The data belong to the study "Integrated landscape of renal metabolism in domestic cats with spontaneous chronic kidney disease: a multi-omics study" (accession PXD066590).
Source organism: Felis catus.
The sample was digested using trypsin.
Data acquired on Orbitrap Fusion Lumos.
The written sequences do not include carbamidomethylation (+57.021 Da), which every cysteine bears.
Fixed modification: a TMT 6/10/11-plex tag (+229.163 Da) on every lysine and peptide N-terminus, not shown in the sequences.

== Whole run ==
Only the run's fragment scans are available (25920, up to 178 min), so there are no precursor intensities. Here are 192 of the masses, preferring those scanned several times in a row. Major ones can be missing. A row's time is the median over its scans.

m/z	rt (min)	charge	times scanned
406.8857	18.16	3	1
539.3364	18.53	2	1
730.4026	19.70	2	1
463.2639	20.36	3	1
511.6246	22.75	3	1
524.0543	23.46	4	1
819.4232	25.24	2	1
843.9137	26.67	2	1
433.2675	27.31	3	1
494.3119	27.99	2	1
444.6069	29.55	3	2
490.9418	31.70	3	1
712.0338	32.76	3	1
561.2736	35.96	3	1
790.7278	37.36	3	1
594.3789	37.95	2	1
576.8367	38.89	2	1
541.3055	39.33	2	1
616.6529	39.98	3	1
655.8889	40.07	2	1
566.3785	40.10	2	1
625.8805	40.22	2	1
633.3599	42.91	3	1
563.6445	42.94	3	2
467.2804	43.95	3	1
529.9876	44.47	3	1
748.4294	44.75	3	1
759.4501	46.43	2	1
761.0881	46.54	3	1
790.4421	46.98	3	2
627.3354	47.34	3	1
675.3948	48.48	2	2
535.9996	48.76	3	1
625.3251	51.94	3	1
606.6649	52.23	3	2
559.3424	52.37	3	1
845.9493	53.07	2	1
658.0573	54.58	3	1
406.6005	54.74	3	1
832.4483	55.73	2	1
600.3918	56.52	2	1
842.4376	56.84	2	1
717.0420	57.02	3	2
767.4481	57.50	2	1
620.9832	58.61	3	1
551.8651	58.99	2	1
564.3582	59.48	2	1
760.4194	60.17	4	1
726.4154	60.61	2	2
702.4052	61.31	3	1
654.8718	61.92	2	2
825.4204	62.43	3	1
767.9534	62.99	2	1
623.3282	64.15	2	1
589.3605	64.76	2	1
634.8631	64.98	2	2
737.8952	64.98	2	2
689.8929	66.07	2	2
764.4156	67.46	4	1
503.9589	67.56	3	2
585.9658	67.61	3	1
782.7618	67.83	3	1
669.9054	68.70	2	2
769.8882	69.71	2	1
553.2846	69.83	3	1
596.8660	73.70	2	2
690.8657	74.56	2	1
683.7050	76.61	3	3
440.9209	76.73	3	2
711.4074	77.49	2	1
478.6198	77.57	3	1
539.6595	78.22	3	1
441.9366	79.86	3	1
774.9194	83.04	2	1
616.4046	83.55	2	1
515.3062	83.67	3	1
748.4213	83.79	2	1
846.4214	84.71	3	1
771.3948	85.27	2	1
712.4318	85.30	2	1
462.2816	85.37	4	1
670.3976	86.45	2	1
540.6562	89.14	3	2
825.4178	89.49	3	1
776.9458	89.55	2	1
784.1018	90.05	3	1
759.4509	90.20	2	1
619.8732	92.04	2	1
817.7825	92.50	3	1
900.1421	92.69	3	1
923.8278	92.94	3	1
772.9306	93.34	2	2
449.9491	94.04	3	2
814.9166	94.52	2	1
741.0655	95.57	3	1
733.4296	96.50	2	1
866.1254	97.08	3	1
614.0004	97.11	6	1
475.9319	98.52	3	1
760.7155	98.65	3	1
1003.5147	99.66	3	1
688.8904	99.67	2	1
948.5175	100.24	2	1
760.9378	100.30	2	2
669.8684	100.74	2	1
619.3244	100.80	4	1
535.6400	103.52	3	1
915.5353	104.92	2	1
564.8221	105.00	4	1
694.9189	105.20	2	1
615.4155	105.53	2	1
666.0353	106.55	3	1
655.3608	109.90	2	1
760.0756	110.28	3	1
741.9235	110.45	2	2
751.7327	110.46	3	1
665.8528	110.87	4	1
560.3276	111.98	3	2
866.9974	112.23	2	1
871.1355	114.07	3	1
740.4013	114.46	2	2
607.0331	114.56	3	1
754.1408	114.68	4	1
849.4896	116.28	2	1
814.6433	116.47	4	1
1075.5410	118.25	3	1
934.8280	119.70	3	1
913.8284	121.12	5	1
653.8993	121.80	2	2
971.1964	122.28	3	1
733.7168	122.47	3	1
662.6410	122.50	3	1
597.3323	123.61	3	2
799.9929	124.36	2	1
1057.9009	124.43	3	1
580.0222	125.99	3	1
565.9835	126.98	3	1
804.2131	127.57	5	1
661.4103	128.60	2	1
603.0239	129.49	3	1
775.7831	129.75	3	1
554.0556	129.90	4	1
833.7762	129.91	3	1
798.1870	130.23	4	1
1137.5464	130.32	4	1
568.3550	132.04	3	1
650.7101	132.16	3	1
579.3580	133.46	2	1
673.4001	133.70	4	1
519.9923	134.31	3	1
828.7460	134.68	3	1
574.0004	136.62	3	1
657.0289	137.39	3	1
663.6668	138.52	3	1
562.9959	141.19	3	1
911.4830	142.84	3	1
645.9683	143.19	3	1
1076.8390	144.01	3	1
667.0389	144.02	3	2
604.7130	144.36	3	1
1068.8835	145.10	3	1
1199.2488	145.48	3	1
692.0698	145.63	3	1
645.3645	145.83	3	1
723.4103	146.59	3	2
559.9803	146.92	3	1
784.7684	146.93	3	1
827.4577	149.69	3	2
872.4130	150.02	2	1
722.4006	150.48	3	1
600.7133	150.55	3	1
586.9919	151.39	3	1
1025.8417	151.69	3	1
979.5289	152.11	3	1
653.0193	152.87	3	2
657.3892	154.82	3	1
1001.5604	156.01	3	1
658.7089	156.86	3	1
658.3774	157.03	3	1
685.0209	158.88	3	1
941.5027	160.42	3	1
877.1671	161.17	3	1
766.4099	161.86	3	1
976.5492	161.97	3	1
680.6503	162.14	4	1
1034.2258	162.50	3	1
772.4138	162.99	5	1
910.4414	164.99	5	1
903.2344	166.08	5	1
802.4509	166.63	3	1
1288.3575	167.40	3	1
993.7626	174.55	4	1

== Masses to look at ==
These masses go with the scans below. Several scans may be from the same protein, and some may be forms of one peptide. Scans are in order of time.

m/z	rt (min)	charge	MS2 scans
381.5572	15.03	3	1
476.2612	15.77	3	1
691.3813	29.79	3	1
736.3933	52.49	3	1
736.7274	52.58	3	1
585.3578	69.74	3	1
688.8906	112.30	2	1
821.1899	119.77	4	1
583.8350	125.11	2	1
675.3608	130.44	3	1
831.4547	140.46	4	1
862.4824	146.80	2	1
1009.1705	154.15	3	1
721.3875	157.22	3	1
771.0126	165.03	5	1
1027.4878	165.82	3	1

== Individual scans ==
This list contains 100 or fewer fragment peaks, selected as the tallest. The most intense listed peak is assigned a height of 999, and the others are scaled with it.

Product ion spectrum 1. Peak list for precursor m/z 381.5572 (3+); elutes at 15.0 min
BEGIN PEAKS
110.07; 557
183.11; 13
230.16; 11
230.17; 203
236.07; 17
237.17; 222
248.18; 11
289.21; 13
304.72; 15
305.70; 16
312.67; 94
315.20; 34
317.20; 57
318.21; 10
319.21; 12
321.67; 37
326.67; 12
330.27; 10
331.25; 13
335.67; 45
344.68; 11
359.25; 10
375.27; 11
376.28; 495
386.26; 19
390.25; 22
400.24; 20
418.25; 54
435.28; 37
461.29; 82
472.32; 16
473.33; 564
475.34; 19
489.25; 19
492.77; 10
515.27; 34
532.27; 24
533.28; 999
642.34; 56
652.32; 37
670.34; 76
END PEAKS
Peak labels: none
Peptide: not identified

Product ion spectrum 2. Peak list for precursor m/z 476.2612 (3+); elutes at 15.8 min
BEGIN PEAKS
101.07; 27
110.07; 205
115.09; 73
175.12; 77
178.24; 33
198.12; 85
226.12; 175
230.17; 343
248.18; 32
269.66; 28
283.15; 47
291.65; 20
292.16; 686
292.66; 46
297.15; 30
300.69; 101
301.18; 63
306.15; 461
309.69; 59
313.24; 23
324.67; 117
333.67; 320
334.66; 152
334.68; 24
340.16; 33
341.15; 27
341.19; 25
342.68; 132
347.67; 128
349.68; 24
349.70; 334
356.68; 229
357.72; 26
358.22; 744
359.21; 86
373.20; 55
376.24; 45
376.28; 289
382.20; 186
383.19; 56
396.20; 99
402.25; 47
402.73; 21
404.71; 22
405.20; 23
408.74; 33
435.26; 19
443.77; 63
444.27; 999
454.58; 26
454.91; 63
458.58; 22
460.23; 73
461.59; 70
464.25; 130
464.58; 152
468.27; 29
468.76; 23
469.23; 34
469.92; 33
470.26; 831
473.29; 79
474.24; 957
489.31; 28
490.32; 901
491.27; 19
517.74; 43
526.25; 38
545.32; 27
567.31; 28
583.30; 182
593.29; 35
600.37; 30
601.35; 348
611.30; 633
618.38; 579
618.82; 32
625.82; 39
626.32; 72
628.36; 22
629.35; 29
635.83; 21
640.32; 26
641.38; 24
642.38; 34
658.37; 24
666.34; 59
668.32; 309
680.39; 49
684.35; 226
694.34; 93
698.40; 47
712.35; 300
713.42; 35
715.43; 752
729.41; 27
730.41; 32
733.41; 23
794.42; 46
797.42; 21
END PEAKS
Peak labels: 101.07 immonium Q, 110.07 immonium H, 198.12 internal PQ-CO, 226.12 internal PQ, 230.17 cleaved tag, 297.15 b3-H2O 2+, 301.18 y3-NH3 2+, 306.15 b3 2+, 309.69 y3 2+, 340.16 internal PQN, 347.67 b4-H2O 2+, 349.70 y4-NH3 2+, 356.68 b4 2+, 358.22 y4 2+, 359.21 b1, 376.28 y1, 396.20 b5-H2O 2+, 405.20 b5 2+, 408.74 y5 2+, 460.23 b6-H2O 2+, 468.27 y6-H2O 2+, 468.76 y6-NH3 2+, 469.23 b6 2+, 470.26 precursor-H2O 3+, 473.29 y2-NH3, 474.24 b2, 490.32 y2, 517.74 b7-NH3 2+, 526.25 b7 2+, 583.30 a3, 593.29 b3-H2O, 600.37 y3-H2O, 601.35 y3-NH3, 611.30 b3, 618.38 y3, 684.35 a4, 694.34 b4-H2O, 698.40 y4-NH3, 712.35 b4, 715.43 y4
Peptide: EDHTPQNK
P(correct): 0.99
Close rivals: none close

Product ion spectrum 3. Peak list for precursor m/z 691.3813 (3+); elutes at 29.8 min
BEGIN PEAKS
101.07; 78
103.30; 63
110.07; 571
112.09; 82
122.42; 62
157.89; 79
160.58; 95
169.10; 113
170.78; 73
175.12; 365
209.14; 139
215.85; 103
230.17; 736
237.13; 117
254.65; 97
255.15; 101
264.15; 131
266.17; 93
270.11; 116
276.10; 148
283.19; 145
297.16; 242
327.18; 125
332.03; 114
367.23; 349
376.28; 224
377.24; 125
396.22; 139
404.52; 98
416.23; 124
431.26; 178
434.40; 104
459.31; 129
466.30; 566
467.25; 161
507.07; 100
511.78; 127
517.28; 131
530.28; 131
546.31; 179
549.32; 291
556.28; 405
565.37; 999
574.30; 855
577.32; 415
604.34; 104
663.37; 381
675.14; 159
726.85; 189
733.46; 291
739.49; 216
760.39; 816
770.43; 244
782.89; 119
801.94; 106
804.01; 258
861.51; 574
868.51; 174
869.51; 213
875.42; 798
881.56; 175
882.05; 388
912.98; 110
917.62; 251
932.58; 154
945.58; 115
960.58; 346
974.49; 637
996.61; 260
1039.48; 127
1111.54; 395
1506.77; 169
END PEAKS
Peak labels: 101.07 immonium Q, 110.07 immonium H, 112.09 immonium R-NH3, 169.10 internal PA, 175.12 y1, 209.14 internal VH-CO, 230.17 cleaved tag, 237.13 internal VH, 283.19 b3 2+, 297.16 internal PAQ, 367.23 b1, 396.22 internal VPAQ, 431.26 b6 2+, 466.30 b2, 549.32 b8 2+, 556.28 y11 2+, 565.37 b3, 733.46 b5, 760.39 y8, 861.51 b6, 875.42 y9, 932.58 a7, 960.58 b7, 974.49 y10, 1111.54 y11, 1506.77 y15
Peptide: HVVPAQVHVN[+0.9840]GGALASER with an M+1 precursor
P(correct): 0.90
Close rivals: none close

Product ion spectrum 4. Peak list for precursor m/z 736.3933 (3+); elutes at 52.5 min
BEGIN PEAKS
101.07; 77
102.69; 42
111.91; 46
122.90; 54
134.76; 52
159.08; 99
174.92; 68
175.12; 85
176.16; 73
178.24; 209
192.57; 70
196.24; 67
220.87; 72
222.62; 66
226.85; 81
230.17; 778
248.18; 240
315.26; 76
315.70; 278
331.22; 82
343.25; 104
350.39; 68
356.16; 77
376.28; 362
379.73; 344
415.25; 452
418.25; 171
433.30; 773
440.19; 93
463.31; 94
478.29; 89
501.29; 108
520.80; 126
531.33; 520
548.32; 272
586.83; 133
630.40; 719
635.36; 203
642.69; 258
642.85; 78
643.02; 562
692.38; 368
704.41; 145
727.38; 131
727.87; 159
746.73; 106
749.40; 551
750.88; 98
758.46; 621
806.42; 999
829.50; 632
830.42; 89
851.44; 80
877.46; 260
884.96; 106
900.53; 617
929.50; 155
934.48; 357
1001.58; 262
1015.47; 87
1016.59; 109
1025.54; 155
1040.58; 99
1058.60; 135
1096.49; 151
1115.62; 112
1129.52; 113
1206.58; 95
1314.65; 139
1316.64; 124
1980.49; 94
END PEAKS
Peak labels: 101.07 immonium Q, 159.08 internal TG, 230.17 cleaved tag, 331.22 b1, 376.28 y1, 418.25 b2, 433.30 y2, 531.33 b3, 548.32 y3, 630.40 b4, 635.36 y4, 692.38 y5, 749.40 y6, 758.46 b5, 806.42 y7, 829.50 b6, 877.46 y8, 900.53 b7, 934.48 y9, 1001.58 b8, 1040.58 b9-H2O, 1058.60 b9, 1115.62 b10, 1206.58 y13
Peptide: TSIVQAATGGGTGAGGGSN[+0.9840]GK
P(correct): 0.99
Close rivals: none close

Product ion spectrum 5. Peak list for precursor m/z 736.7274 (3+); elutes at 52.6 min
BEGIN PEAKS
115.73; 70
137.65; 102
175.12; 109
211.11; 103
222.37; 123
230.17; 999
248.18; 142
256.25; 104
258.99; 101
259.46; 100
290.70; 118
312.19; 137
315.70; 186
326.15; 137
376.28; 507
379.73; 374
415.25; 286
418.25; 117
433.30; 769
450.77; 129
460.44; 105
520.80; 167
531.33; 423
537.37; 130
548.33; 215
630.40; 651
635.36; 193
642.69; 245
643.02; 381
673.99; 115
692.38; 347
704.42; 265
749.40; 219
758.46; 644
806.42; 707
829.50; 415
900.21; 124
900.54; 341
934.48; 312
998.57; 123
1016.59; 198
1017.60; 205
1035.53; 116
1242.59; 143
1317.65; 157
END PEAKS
Peak labels: 230.17 cleaved tag, 376.28 y1, 418.25 b2, 433.30 y2, 531.33 b3, 548.33 y3, 630.40 b4, 635.36 y4, 692.38 y5, 749.40 y6, 758.46 b5, 806.42 y7, 829.50 b6, 900.54 b7, 934.48 y9, 1035.53 y10
Peptide: TSIVQAATGGGTGAGGGSN[+0.9840]GK with an M+1 precursor
P(correct): 0.90
Close rivals: none close

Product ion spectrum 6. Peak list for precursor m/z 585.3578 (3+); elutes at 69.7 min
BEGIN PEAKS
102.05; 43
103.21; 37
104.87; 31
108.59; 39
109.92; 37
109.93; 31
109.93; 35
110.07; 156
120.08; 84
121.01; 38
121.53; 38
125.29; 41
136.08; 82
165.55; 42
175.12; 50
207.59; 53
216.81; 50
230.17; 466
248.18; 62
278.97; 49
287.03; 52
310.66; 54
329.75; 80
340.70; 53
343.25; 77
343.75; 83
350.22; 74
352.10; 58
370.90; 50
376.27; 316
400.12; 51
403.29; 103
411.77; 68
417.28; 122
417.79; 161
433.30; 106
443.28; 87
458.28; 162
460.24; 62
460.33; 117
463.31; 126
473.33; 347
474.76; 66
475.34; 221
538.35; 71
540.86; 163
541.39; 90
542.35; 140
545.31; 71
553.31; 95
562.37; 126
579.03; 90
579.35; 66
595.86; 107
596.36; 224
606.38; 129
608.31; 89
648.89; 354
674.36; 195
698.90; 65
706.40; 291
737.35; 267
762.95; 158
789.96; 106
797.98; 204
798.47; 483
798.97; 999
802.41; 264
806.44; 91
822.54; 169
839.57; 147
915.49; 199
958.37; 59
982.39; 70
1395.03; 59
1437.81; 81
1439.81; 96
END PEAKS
Peak labels: 102.05 immonium E, 230.17 cleaved tag, 343.25 b1, 376.27 y1, 411.77 y5-NH3 2+, 458.28 b2, 473.33 y2, 540.86 y7 2+, 545.31 b3, 579.35 precursor-H2O 3+, 648.89 y9 2+, 674.36 b4, 706.40 y10 2+, 802.41 b5, 822.54 y5-NH3, 839.57 y5, 915.49 b6
Peptide: LDSEQLPLRPK
P(correct): 0.99
Close rivals: none close

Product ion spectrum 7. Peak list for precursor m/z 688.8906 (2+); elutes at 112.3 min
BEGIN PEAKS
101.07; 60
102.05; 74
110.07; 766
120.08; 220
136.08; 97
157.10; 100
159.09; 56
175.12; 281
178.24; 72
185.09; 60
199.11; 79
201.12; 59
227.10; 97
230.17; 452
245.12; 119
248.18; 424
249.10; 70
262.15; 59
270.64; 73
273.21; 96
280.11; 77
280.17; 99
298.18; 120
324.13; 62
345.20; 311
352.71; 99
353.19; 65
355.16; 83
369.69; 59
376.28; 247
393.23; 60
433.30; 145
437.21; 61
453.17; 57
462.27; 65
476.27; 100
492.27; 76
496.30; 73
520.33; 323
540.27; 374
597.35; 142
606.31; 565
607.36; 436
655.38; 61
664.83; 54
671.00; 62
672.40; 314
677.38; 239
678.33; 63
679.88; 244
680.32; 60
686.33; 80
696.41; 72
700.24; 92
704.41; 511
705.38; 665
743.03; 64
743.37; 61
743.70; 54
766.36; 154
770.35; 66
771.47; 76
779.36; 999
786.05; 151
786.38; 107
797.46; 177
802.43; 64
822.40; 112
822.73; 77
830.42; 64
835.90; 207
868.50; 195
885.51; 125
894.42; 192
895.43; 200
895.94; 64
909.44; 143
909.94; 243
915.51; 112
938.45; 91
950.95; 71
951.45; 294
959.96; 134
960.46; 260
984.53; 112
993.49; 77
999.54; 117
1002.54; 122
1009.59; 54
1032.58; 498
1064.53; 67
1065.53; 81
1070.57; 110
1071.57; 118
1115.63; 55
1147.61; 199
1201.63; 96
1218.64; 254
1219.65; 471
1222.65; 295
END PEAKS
Peak labels: 120.08 immonium F, 175.12 y1, 230.17 cleaved tag, 245.12 y2-NH3, 262.15 y2, 280.17 internal PLS-H2O, 298.18 internal PLS, 345.20 b1, 462.27 y4, 492.27 b2, 606.31 b3, 655.38 y6-NH3, 672.40 y6, 677.38 a4, 679.88 precursor-H2O 2+, 705.38 b4, 771.47 y7, 802.43 b5, 885.51 y8, 915.51 b6, 984.53 b7-H2O, 1002.54 b7, 1032.58 y9, 1115.63 b8
Peptide: DFNVPLSISR
P(correct): 0.99
Close rivals: none close
Further peaks fit a co-eluting peptide: YM[+15.9949]PEQVAMATVTALHR, 3+, precursor 688.36. Ions: 496.30 y4, 540.27 b2, 597.35 y5, 696.41 y6, 766.36 b4, 797.46 y7, 868.50 y8, 894.42 b5, 993.49 b6, 999.54 y9, 1064.53 b7, 1070.57 y10

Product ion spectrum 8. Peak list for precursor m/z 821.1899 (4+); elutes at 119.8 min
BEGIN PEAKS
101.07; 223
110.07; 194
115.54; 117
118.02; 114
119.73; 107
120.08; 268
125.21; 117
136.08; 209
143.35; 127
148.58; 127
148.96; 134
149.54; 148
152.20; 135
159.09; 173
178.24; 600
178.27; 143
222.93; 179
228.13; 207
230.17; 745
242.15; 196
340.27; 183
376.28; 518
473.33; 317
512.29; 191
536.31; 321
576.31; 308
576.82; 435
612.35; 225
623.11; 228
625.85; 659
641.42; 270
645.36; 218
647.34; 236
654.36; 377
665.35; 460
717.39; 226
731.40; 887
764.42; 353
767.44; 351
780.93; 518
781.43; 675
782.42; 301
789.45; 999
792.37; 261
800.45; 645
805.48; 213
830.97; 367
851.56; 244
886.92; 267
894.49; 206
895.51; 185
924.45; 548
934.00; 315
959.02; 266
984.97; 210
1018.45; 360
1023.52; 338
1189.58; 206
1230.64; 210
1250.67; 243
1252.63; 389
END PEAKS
Peak labels: 101.07 immonium Q, 110.07 immonium H, 230.17 cleaved tag, 376.28 y1, 512.29 b7 2+, 536.31 y2, 576.31 b8 2+, 576.82 b8 2+ 13C, 625.85 b9 2+, 645.36 b4, 647.34 y3-H2O, 654.36 b10 2+, 665.35 y3, 731.40 b12 2+, 764.42 y4, 780.93 b13 2+, 781.43 b13 2+ 13C, 782.42 b5, 894.49 b15 2+, 895.51 b6, 924.45 y5, 1023.52 y6, 1250.67 b9, 1252.63 y8
Peptide: GMQVHIQQVGPGVVQQIQTVCVECK with an M+1 precursor
P(correct): 0.98
Close rivals: none close

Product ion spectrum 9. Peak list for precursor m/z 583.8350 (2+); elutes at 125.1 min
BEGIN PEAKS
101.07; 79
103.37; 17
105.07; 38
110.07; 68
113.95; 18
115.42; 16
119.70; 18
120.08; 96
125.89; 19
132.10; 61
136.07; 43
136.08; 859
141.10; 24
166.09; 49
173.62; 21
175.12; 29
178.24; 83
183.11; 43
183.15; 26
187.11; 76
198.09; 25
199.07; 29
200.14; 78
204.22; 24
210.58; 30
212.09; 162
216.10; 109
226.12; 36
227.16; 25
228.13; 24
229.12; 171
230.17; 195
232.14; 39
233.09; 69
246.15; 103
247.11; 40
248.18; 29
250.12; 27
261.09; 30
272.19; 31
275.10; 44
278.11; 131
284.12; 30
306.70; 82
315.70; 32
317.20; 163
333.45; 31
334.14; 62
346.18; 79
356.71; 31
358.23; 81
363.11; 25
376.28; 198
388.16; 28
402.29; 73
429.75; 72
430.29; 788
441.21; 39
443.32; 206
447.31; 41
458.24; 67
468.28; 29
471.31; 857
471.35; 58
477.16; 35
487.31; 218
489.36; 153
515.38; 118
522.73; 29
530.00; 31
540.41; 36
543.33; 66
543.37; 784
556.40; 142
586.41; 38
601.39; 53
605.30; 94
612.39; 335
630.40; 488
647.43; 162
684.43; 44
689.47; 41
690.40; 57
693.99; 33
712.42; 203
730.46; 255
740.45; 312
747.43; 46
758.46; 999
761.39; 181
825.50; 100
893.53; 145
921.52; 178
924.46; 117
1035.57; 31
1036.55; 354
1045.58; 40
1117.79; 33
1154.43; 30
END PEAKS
Peak labels: 101.07 immonium Q, 132.10 y1, 136.08 immonium Y, 198.09 internal SQ-H2O, 216.10 internal SQ, 228.13 y2-H2O, 229.12 y2-NH3, 230.17 cleaved tag, 246.15 y2, 250.12 internal YN-CO, 278.11 internal YN, 317.20 b1, 402.29 a2, 430.29 b2, 515.38 a3, 543.37 b3, 612.39 b4-H2O, 630.40 b4, 730.46 a5, 740.45 b5-H2O, 758.46 b5, 893.53 a6, 921.52 b6, 1035.57 b7
Peptide: SLISQYNI
P(correct): 0.99
Close rivals: none close

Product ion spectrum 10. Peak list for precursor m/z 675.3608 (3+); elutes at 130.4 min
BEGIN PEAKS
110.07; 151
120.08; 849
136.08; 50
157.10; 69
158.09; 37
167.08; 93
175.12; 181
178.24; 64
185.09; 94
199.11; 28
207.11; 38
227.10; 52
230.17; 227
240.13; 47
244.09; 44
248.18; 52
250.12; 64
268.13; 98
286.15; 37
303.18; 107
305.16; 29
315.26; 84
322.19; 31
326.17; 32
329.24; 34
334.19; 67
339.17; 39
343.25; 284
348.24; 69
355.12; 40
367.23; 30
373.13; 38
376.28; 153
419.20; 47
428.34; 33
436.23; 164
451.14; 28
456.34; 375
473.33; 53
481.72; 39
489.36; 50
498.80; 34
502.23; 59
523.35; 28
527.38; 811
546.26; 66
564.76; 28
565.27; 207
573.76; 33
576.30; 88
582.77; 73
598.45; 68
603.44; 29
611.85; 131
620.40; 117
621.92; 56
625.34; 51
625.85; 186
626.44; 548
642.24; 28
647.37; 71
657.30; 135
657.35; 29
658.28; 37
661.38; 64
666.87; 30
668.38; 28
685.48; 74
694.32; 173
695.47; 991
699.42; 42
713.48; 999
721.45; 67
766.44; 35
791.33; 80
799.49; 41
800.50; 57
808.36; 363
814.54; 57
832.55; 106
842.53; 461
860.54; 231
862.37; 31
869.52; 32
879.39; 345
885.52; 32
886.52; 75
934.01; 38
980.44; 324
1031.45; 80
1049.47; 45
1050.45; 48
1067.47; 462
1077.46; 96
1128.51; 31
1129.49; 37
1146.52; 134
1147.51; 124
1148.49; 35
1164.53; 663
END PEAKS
Peak labels: 120.08 immonium F, 157.10 internal PS-CO, 158.09 y1-NH3, 167.08 internal PS-H2O, 175.12 y1, 185.09 internal PS, 230.17 cleaved tag, 244.09 internal NE, 305.16 y2-NH3, 315.26 a1, 322.19 y2, 343.25 b1, 355.12 internal NEE-H2O, 373.13 internal NEE, 419.20 y3-NH3, 428.34 a2, 436.23 y3, 456.34 b2, 481.72 y8-H2O 2+, 527.38 b3, 565.27 y4, 573.76 y10-H2O 2+, 582.77 y10 2+, 598.45 a4, 626.44 b4, 685.48 a5, 694.32 y5, 695.47 b5-H2O, 713.48 b5, 791.33 y6-NH3, 808.36 y6, 832.55 a6, 842.53 b6-H2O, 860.54 b6, 862.37 y7-NH3, 879.39 y7, 980.44 y8, 1049.47 y9-H2O, 1050.45 y9-NH3, 1067.47 y9, 1146.52 y10-H2O, 1147.51 y10-NH3, 1164.53 y10
Peptide: IIAVSFPSTANEENFR
P(correct): 0.99
Close rivals: none close

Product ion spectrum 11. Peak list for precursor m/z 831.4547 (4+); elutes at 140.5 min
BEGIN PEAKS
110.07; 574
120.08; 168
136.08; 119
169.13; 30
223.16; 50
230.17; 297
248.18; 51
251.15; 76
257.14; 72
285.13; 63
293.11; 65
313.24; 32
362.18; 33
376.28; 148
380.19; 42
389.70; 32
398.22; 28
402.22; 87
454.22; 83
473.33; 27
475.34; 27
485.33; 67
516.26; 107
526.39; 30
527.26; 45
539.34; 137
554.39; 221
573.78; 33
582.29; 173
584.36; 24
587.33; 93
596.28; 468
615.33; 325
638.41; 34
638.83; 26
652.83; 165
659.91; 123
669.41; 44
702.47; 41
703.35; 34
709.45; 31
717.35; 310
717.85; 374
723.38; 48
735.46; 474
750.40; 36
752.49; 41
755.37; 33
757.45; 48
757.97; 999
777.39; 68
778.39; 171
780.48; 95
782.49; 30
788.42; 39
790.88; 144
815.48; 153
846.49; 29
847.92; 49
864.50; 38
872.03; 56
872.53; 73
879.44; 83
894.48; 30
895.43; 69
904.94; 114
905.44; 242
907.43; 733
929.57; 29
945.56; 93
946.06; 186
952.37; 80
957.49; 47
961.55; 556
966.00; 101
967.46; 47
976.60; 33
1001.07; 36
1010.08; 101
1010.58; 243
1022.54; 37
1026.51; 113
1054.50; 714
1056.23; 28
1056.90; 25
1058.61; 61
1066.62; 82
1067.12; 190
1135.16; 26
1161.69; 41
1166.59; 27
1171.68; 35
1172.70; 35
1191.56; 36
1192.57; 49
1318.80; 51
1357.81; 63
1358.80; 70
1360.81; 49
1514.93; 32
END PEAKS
Peak labels: 110.07 immonium H, 120.08 immonium F, 136.08 immonium Y, 223.16 internal HL-CO, 230.17 cleaved tag, 251.15 internal HL, 257.14 internal FH-CO, 285.13 internal FH, 293.11 internal YE, 362.18 internal HLE-H2O, 376.28 y1, 380.19 internal HLE, 398.22 internal FHL, 402.22 b2, 516.26 b3, 527.26 internal EFHL, 539.34 y2, 554.39 internal PVK, 584.36 internal KPE, 587.33 a4, 596.28 b8 2+, 615.33 b4, 638.41 y3, 652.83 b9 2+, 659.91 y7 2+, 669.41 internal DPVK, 709.45 y8 2+, 717.35 b10 2+, 717.85 b10 2+ 13C, 735.46 y4, 750.40 a5, 757.97 y9 2+, 778.39 b5, 780.48 internal PVKPE, 790.88 b11 2+, 815.48 y10 2+, 846.49 y5-H2O, 864.50 y5, 872.03 y11 2+, 872.53 y11 2+ 13C, 879.44 a6, 904.94 b13 2+, 905.44 b13 2+ 13C, 907.43 b6, 945.56 y12 2+, 946.06 y12 2+ 13C, 961.55 y6, 1001.07 y13-H2O 2+, 1010.08 y13 2+, 1026.51 a7, 1054.50 b7, 1066.62 y14 2+, 1067.12 y14 2+ 13C, 1135.16 y15 2+, 1191.56 b8, 1192.57 b8 13C, 1318.80 y7, 1514.93 y9
Peptide: GDNVYEFHLEFLDPVKPEPVYK
P(correct): 0.99
Close rivals: none close

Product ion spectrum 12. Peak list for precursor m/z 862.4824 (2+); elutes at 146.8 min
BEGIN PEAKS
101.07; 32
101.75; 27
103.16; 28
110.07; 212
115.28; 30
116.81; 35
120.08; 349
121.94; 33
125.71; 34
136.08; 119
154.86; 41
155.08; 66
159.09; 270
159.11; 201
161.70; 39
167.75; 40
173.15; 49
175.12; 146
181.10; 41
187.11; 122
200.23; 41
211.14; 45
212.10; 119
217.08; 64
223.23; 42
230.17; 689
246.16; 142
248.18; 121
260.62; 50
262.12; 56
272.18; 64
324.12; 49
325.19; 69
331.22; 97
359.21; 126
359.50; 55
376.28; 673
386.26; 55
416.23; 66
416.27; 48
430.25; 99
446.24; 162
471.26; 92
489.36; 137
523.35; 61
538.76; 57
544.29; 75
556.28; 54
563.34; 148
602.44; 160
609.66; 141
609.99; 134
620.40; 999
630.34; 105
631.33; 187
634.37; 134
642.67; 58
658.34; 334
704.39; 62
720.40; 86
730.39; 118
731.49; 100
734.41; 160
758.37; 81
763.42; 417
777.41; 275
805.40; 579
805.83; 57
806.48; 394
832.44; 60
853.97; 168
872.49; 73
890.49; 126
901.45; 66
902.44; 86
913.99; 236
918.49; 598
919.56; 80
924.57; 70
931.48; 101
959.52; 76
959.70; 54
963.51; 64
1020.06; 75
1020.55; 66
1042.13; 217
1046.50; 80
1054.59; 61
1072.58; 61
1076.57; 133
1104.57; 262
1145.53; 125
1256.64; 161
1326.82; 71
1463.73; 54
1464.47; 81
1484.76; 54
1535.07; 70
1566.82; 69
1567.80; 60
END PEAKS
Peak labels: 120.08 immonium F, 159.09 immonium W, 230.17 cleaved tag, 331.22 a1, 359.21 b1, 376.28 y1, 430.25 b2, 523.35 y2, 544.29 b3, 620.40 y3, 630.34 a4, 658.34 b4, 777.41 a5, 805.40 b5, 806.48 y4, 853.97 precursor-NH3 2+, 890.49 a6, 918.49 b6, 919.56 y5, 1076.57 a7, 1104.57 b7
Peptide: EANNFLWPFK
P(correct): 0.99
Close rivals: none close

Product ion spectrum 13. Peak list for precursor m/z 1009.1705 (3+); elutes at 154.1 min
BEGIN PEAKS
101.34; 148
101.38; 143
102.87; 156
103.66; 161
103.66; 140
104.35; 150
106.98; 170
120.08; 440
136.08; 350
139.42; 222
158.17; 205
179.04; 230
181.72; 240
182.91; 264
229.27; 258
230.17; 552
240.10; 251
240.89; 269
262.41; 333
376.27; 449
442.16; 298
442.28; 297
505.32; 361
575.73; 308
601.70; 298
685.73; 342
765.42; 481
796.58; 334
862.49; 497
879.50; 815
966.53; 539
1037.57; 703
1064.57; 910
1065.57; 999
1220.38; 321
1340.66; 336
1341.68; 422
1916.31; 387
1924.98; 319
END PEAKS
Peak labels: none
Peptide: unassigned

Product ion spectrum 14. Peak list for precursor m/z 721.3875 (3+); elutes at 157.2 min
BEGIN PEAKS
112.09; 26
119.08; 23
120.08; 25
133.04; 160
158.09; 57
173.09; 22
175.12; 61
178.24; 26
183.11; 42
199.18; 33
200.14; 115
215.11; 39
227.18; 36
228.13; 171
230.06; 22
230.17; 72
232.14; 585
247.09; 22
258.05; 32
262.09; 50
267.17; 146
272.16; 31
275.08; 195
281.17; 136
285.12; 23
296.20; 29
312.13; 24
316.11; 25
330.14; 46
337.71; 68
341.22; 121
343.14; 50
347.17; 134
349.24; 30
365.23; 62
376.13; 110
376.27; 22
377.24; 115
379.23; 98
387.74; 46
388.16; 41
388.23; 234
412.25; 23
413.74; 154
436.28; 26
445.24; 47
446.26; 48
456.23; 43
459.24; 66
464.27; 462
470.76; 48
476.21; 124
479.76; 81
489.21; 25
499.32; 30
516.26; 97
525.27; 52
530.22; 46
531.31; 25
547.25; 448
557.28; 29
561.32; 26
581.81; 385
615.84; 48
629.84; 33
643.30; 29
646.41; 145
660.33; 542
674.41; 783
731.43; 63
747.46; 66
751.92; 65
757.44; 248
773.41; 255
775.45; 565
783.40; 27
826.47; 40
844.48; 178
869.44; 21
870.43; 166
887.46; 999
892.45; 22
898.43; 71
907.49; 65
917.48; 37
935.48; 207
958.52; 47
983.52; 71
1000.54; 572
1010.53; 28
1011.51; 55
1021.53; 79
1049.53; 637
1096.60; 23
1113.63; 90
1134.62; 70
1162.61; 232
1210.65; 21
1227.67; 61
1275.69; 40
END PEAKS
Peak labels: 112.09 immonium R-NH3, 120.08 immonium F, 133.04 immonium C(cam), 158.09 y1-NH3, 175.12 y1, 199.18 internal LI-CO, 200.14 internal NL-CO, 215.11 y2-NH3, 227.18 internal LI, 228.13 internal NL, 230.17 cleaved tag, 232.14 y2, 247.09 internal CN-CO, 262.09 internal TC, 275.08 internal CN, 316.11 internal AEN[+0.9840], 330.14 y3-NH3, 341.22 internal NLI, 347.17 y3, 349.24 a1, 376.13 internal TCN, 377.24 b1, 388.16 internal CNL, 412.25 internal NLLA, 436.28 a2, 446.26 b2-H2O, 464.27 b2, 476.21 y4, 489.21 internal LTCN, 530.22 y5-NH3, 547.25 y5, 561.32 b3, 643.30 y6-NH3, 646.41 a4, 660.33 y6, 674.41 b4, 747.46 a5, 757.44 b5-H2O, 773.41 y7, 775.45 b5, 869.44 y8-H2O, 870.43 y8-NH3, 887.46 y8, 907.49 a6, 917.48 b6-H2O, 935.48 b6, 983.52 y9-NH3, 1000.54 y9, 1021.53 a7, 1049.53 b7, 1096.60 y10-NH3, 1113.63 y10, 1134.62 a8, 1162.61 b8, 1210.65 y11-NH3, 1227.67 y11, 1275.69 b9
Peptide: FSPLTCNLINLLAEN[+0.9840]GR
P(correct): 0.99
Close rivals: none close

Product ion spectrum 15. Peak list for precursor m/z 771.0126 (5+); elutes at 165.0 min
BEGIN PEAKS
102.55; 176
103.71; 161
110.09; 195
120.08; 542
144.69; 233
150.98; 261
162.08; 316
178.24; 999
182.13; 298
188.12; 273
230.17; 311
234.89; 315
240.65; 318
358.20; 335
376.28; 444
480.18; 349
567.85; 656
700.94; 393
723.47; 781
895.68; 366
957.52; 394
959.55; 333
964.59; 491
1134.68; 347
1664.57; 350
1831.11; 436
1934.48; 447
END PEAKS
Peak labels: 230.17 cleaved tag, 376.28 y1, 567.85 y9 2+, 723.47 y4, 957.52 b7, 1134.68 y9
Peptide: AASQQEIEQSIETLNMLMLDLEPTAAAPLHK
P(correct): 0.60
Close rivals: none close

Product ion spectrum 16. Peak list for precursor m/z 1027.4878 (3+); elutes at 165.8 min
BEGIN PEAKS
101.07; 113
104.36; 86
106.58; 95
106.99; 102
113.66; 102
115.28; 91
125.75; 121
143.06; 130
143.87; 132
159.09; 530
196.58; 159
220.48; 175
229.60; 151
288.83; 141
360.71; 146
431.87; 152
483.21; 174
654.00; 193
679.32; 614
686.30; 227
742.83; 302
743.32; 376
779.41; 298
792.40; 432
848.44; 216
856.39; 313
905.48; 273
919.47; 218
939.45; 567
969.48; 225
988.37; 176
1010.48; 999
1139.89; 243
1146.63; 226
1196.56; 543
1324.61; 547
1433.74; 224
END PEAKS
Peak labels: 101.07 immonium Q, 159.09 immonium W, 679.32 y7-CH4SO, 686.30 y6, 743.32 y7, 779.41 b5, 792.40 y8-CH4SO, 856.39 y8, 905.48 y9-CH4SO, 939.45 b6, 969.48 y9, 1010.48 b7, 1146.63 y11-CH4SO, 1196.56 b8, 1324.61 b9, 1433.74 y14-CH4SO
Peptide: VFSSECAWQCVSEALQILGGSGYM[+15.9949]R
P(correct): 0.90
Close rivals: none close

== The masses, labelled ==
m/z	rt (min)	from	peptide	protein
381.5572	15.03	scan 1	unknown	-
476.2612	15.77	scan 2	EDHTPQNK	LDHA
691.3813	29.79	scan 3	HVVPAQVHVN[+0.9840]GGALASER with an M+1 precursor	TNS1
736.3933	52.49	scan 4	TSIVQAATGGGTGAGGGSN[+0.9840]GK	PDLIM7
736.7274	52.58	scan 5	TSIVQAATGGGTGAGGGSN[+0.9840]GK with an M+1 precursor	PDLIM7
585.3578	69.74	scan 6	LDSEQLPLRPK	CD2AP
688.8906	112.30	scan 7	DFNVPLSISR	PDLIM7
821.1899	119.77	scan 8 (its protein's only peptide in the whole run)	GMQVHIQQVGPGVVQQIQTVCVECK with an M+1 precursor	DNAJA4 (rests on one peptide)
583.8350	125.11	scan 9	SLISQYNI	CFI
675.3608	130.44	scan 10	IIAVSFPSTANEENFR	TNS1
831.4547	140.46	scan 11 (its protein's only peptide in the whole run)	GDNVYEFHLEFLDPVKPEPVYK	HACD3 (rests on one peptide)
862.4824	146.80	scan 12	EANNFLWPFK	RPL7
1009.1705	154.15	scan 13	unknown	-
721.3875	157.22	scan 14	FSPLTCNLINLLAEN[+0.9840]GR	ATP5PO
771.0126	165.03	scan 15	AASQQEIEQSIETLNMLMLDLEPTAAAPLHK (uncertain)	TNS1, if the peptide is right
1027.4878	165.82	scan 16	VFSSECAWQCVSEALQILGGSGYM[+15.9949]R	ACAD9

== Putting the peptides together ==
- Scans 3 and 10: 2 peptides of Tensin 1 (TNS1, A0ABI7Y9K7). These scans cover residues 168-183 and 625-642 of its 1901 residues. Scan 15 may belong here too.
- Scans 4, 5 and 7: 2 peptides of PDZ and LIM domain protein 7 (PDLIM7, A0ABI7Y8F4). These scans cover residues 23-32 and 225-245 of its 424 residues.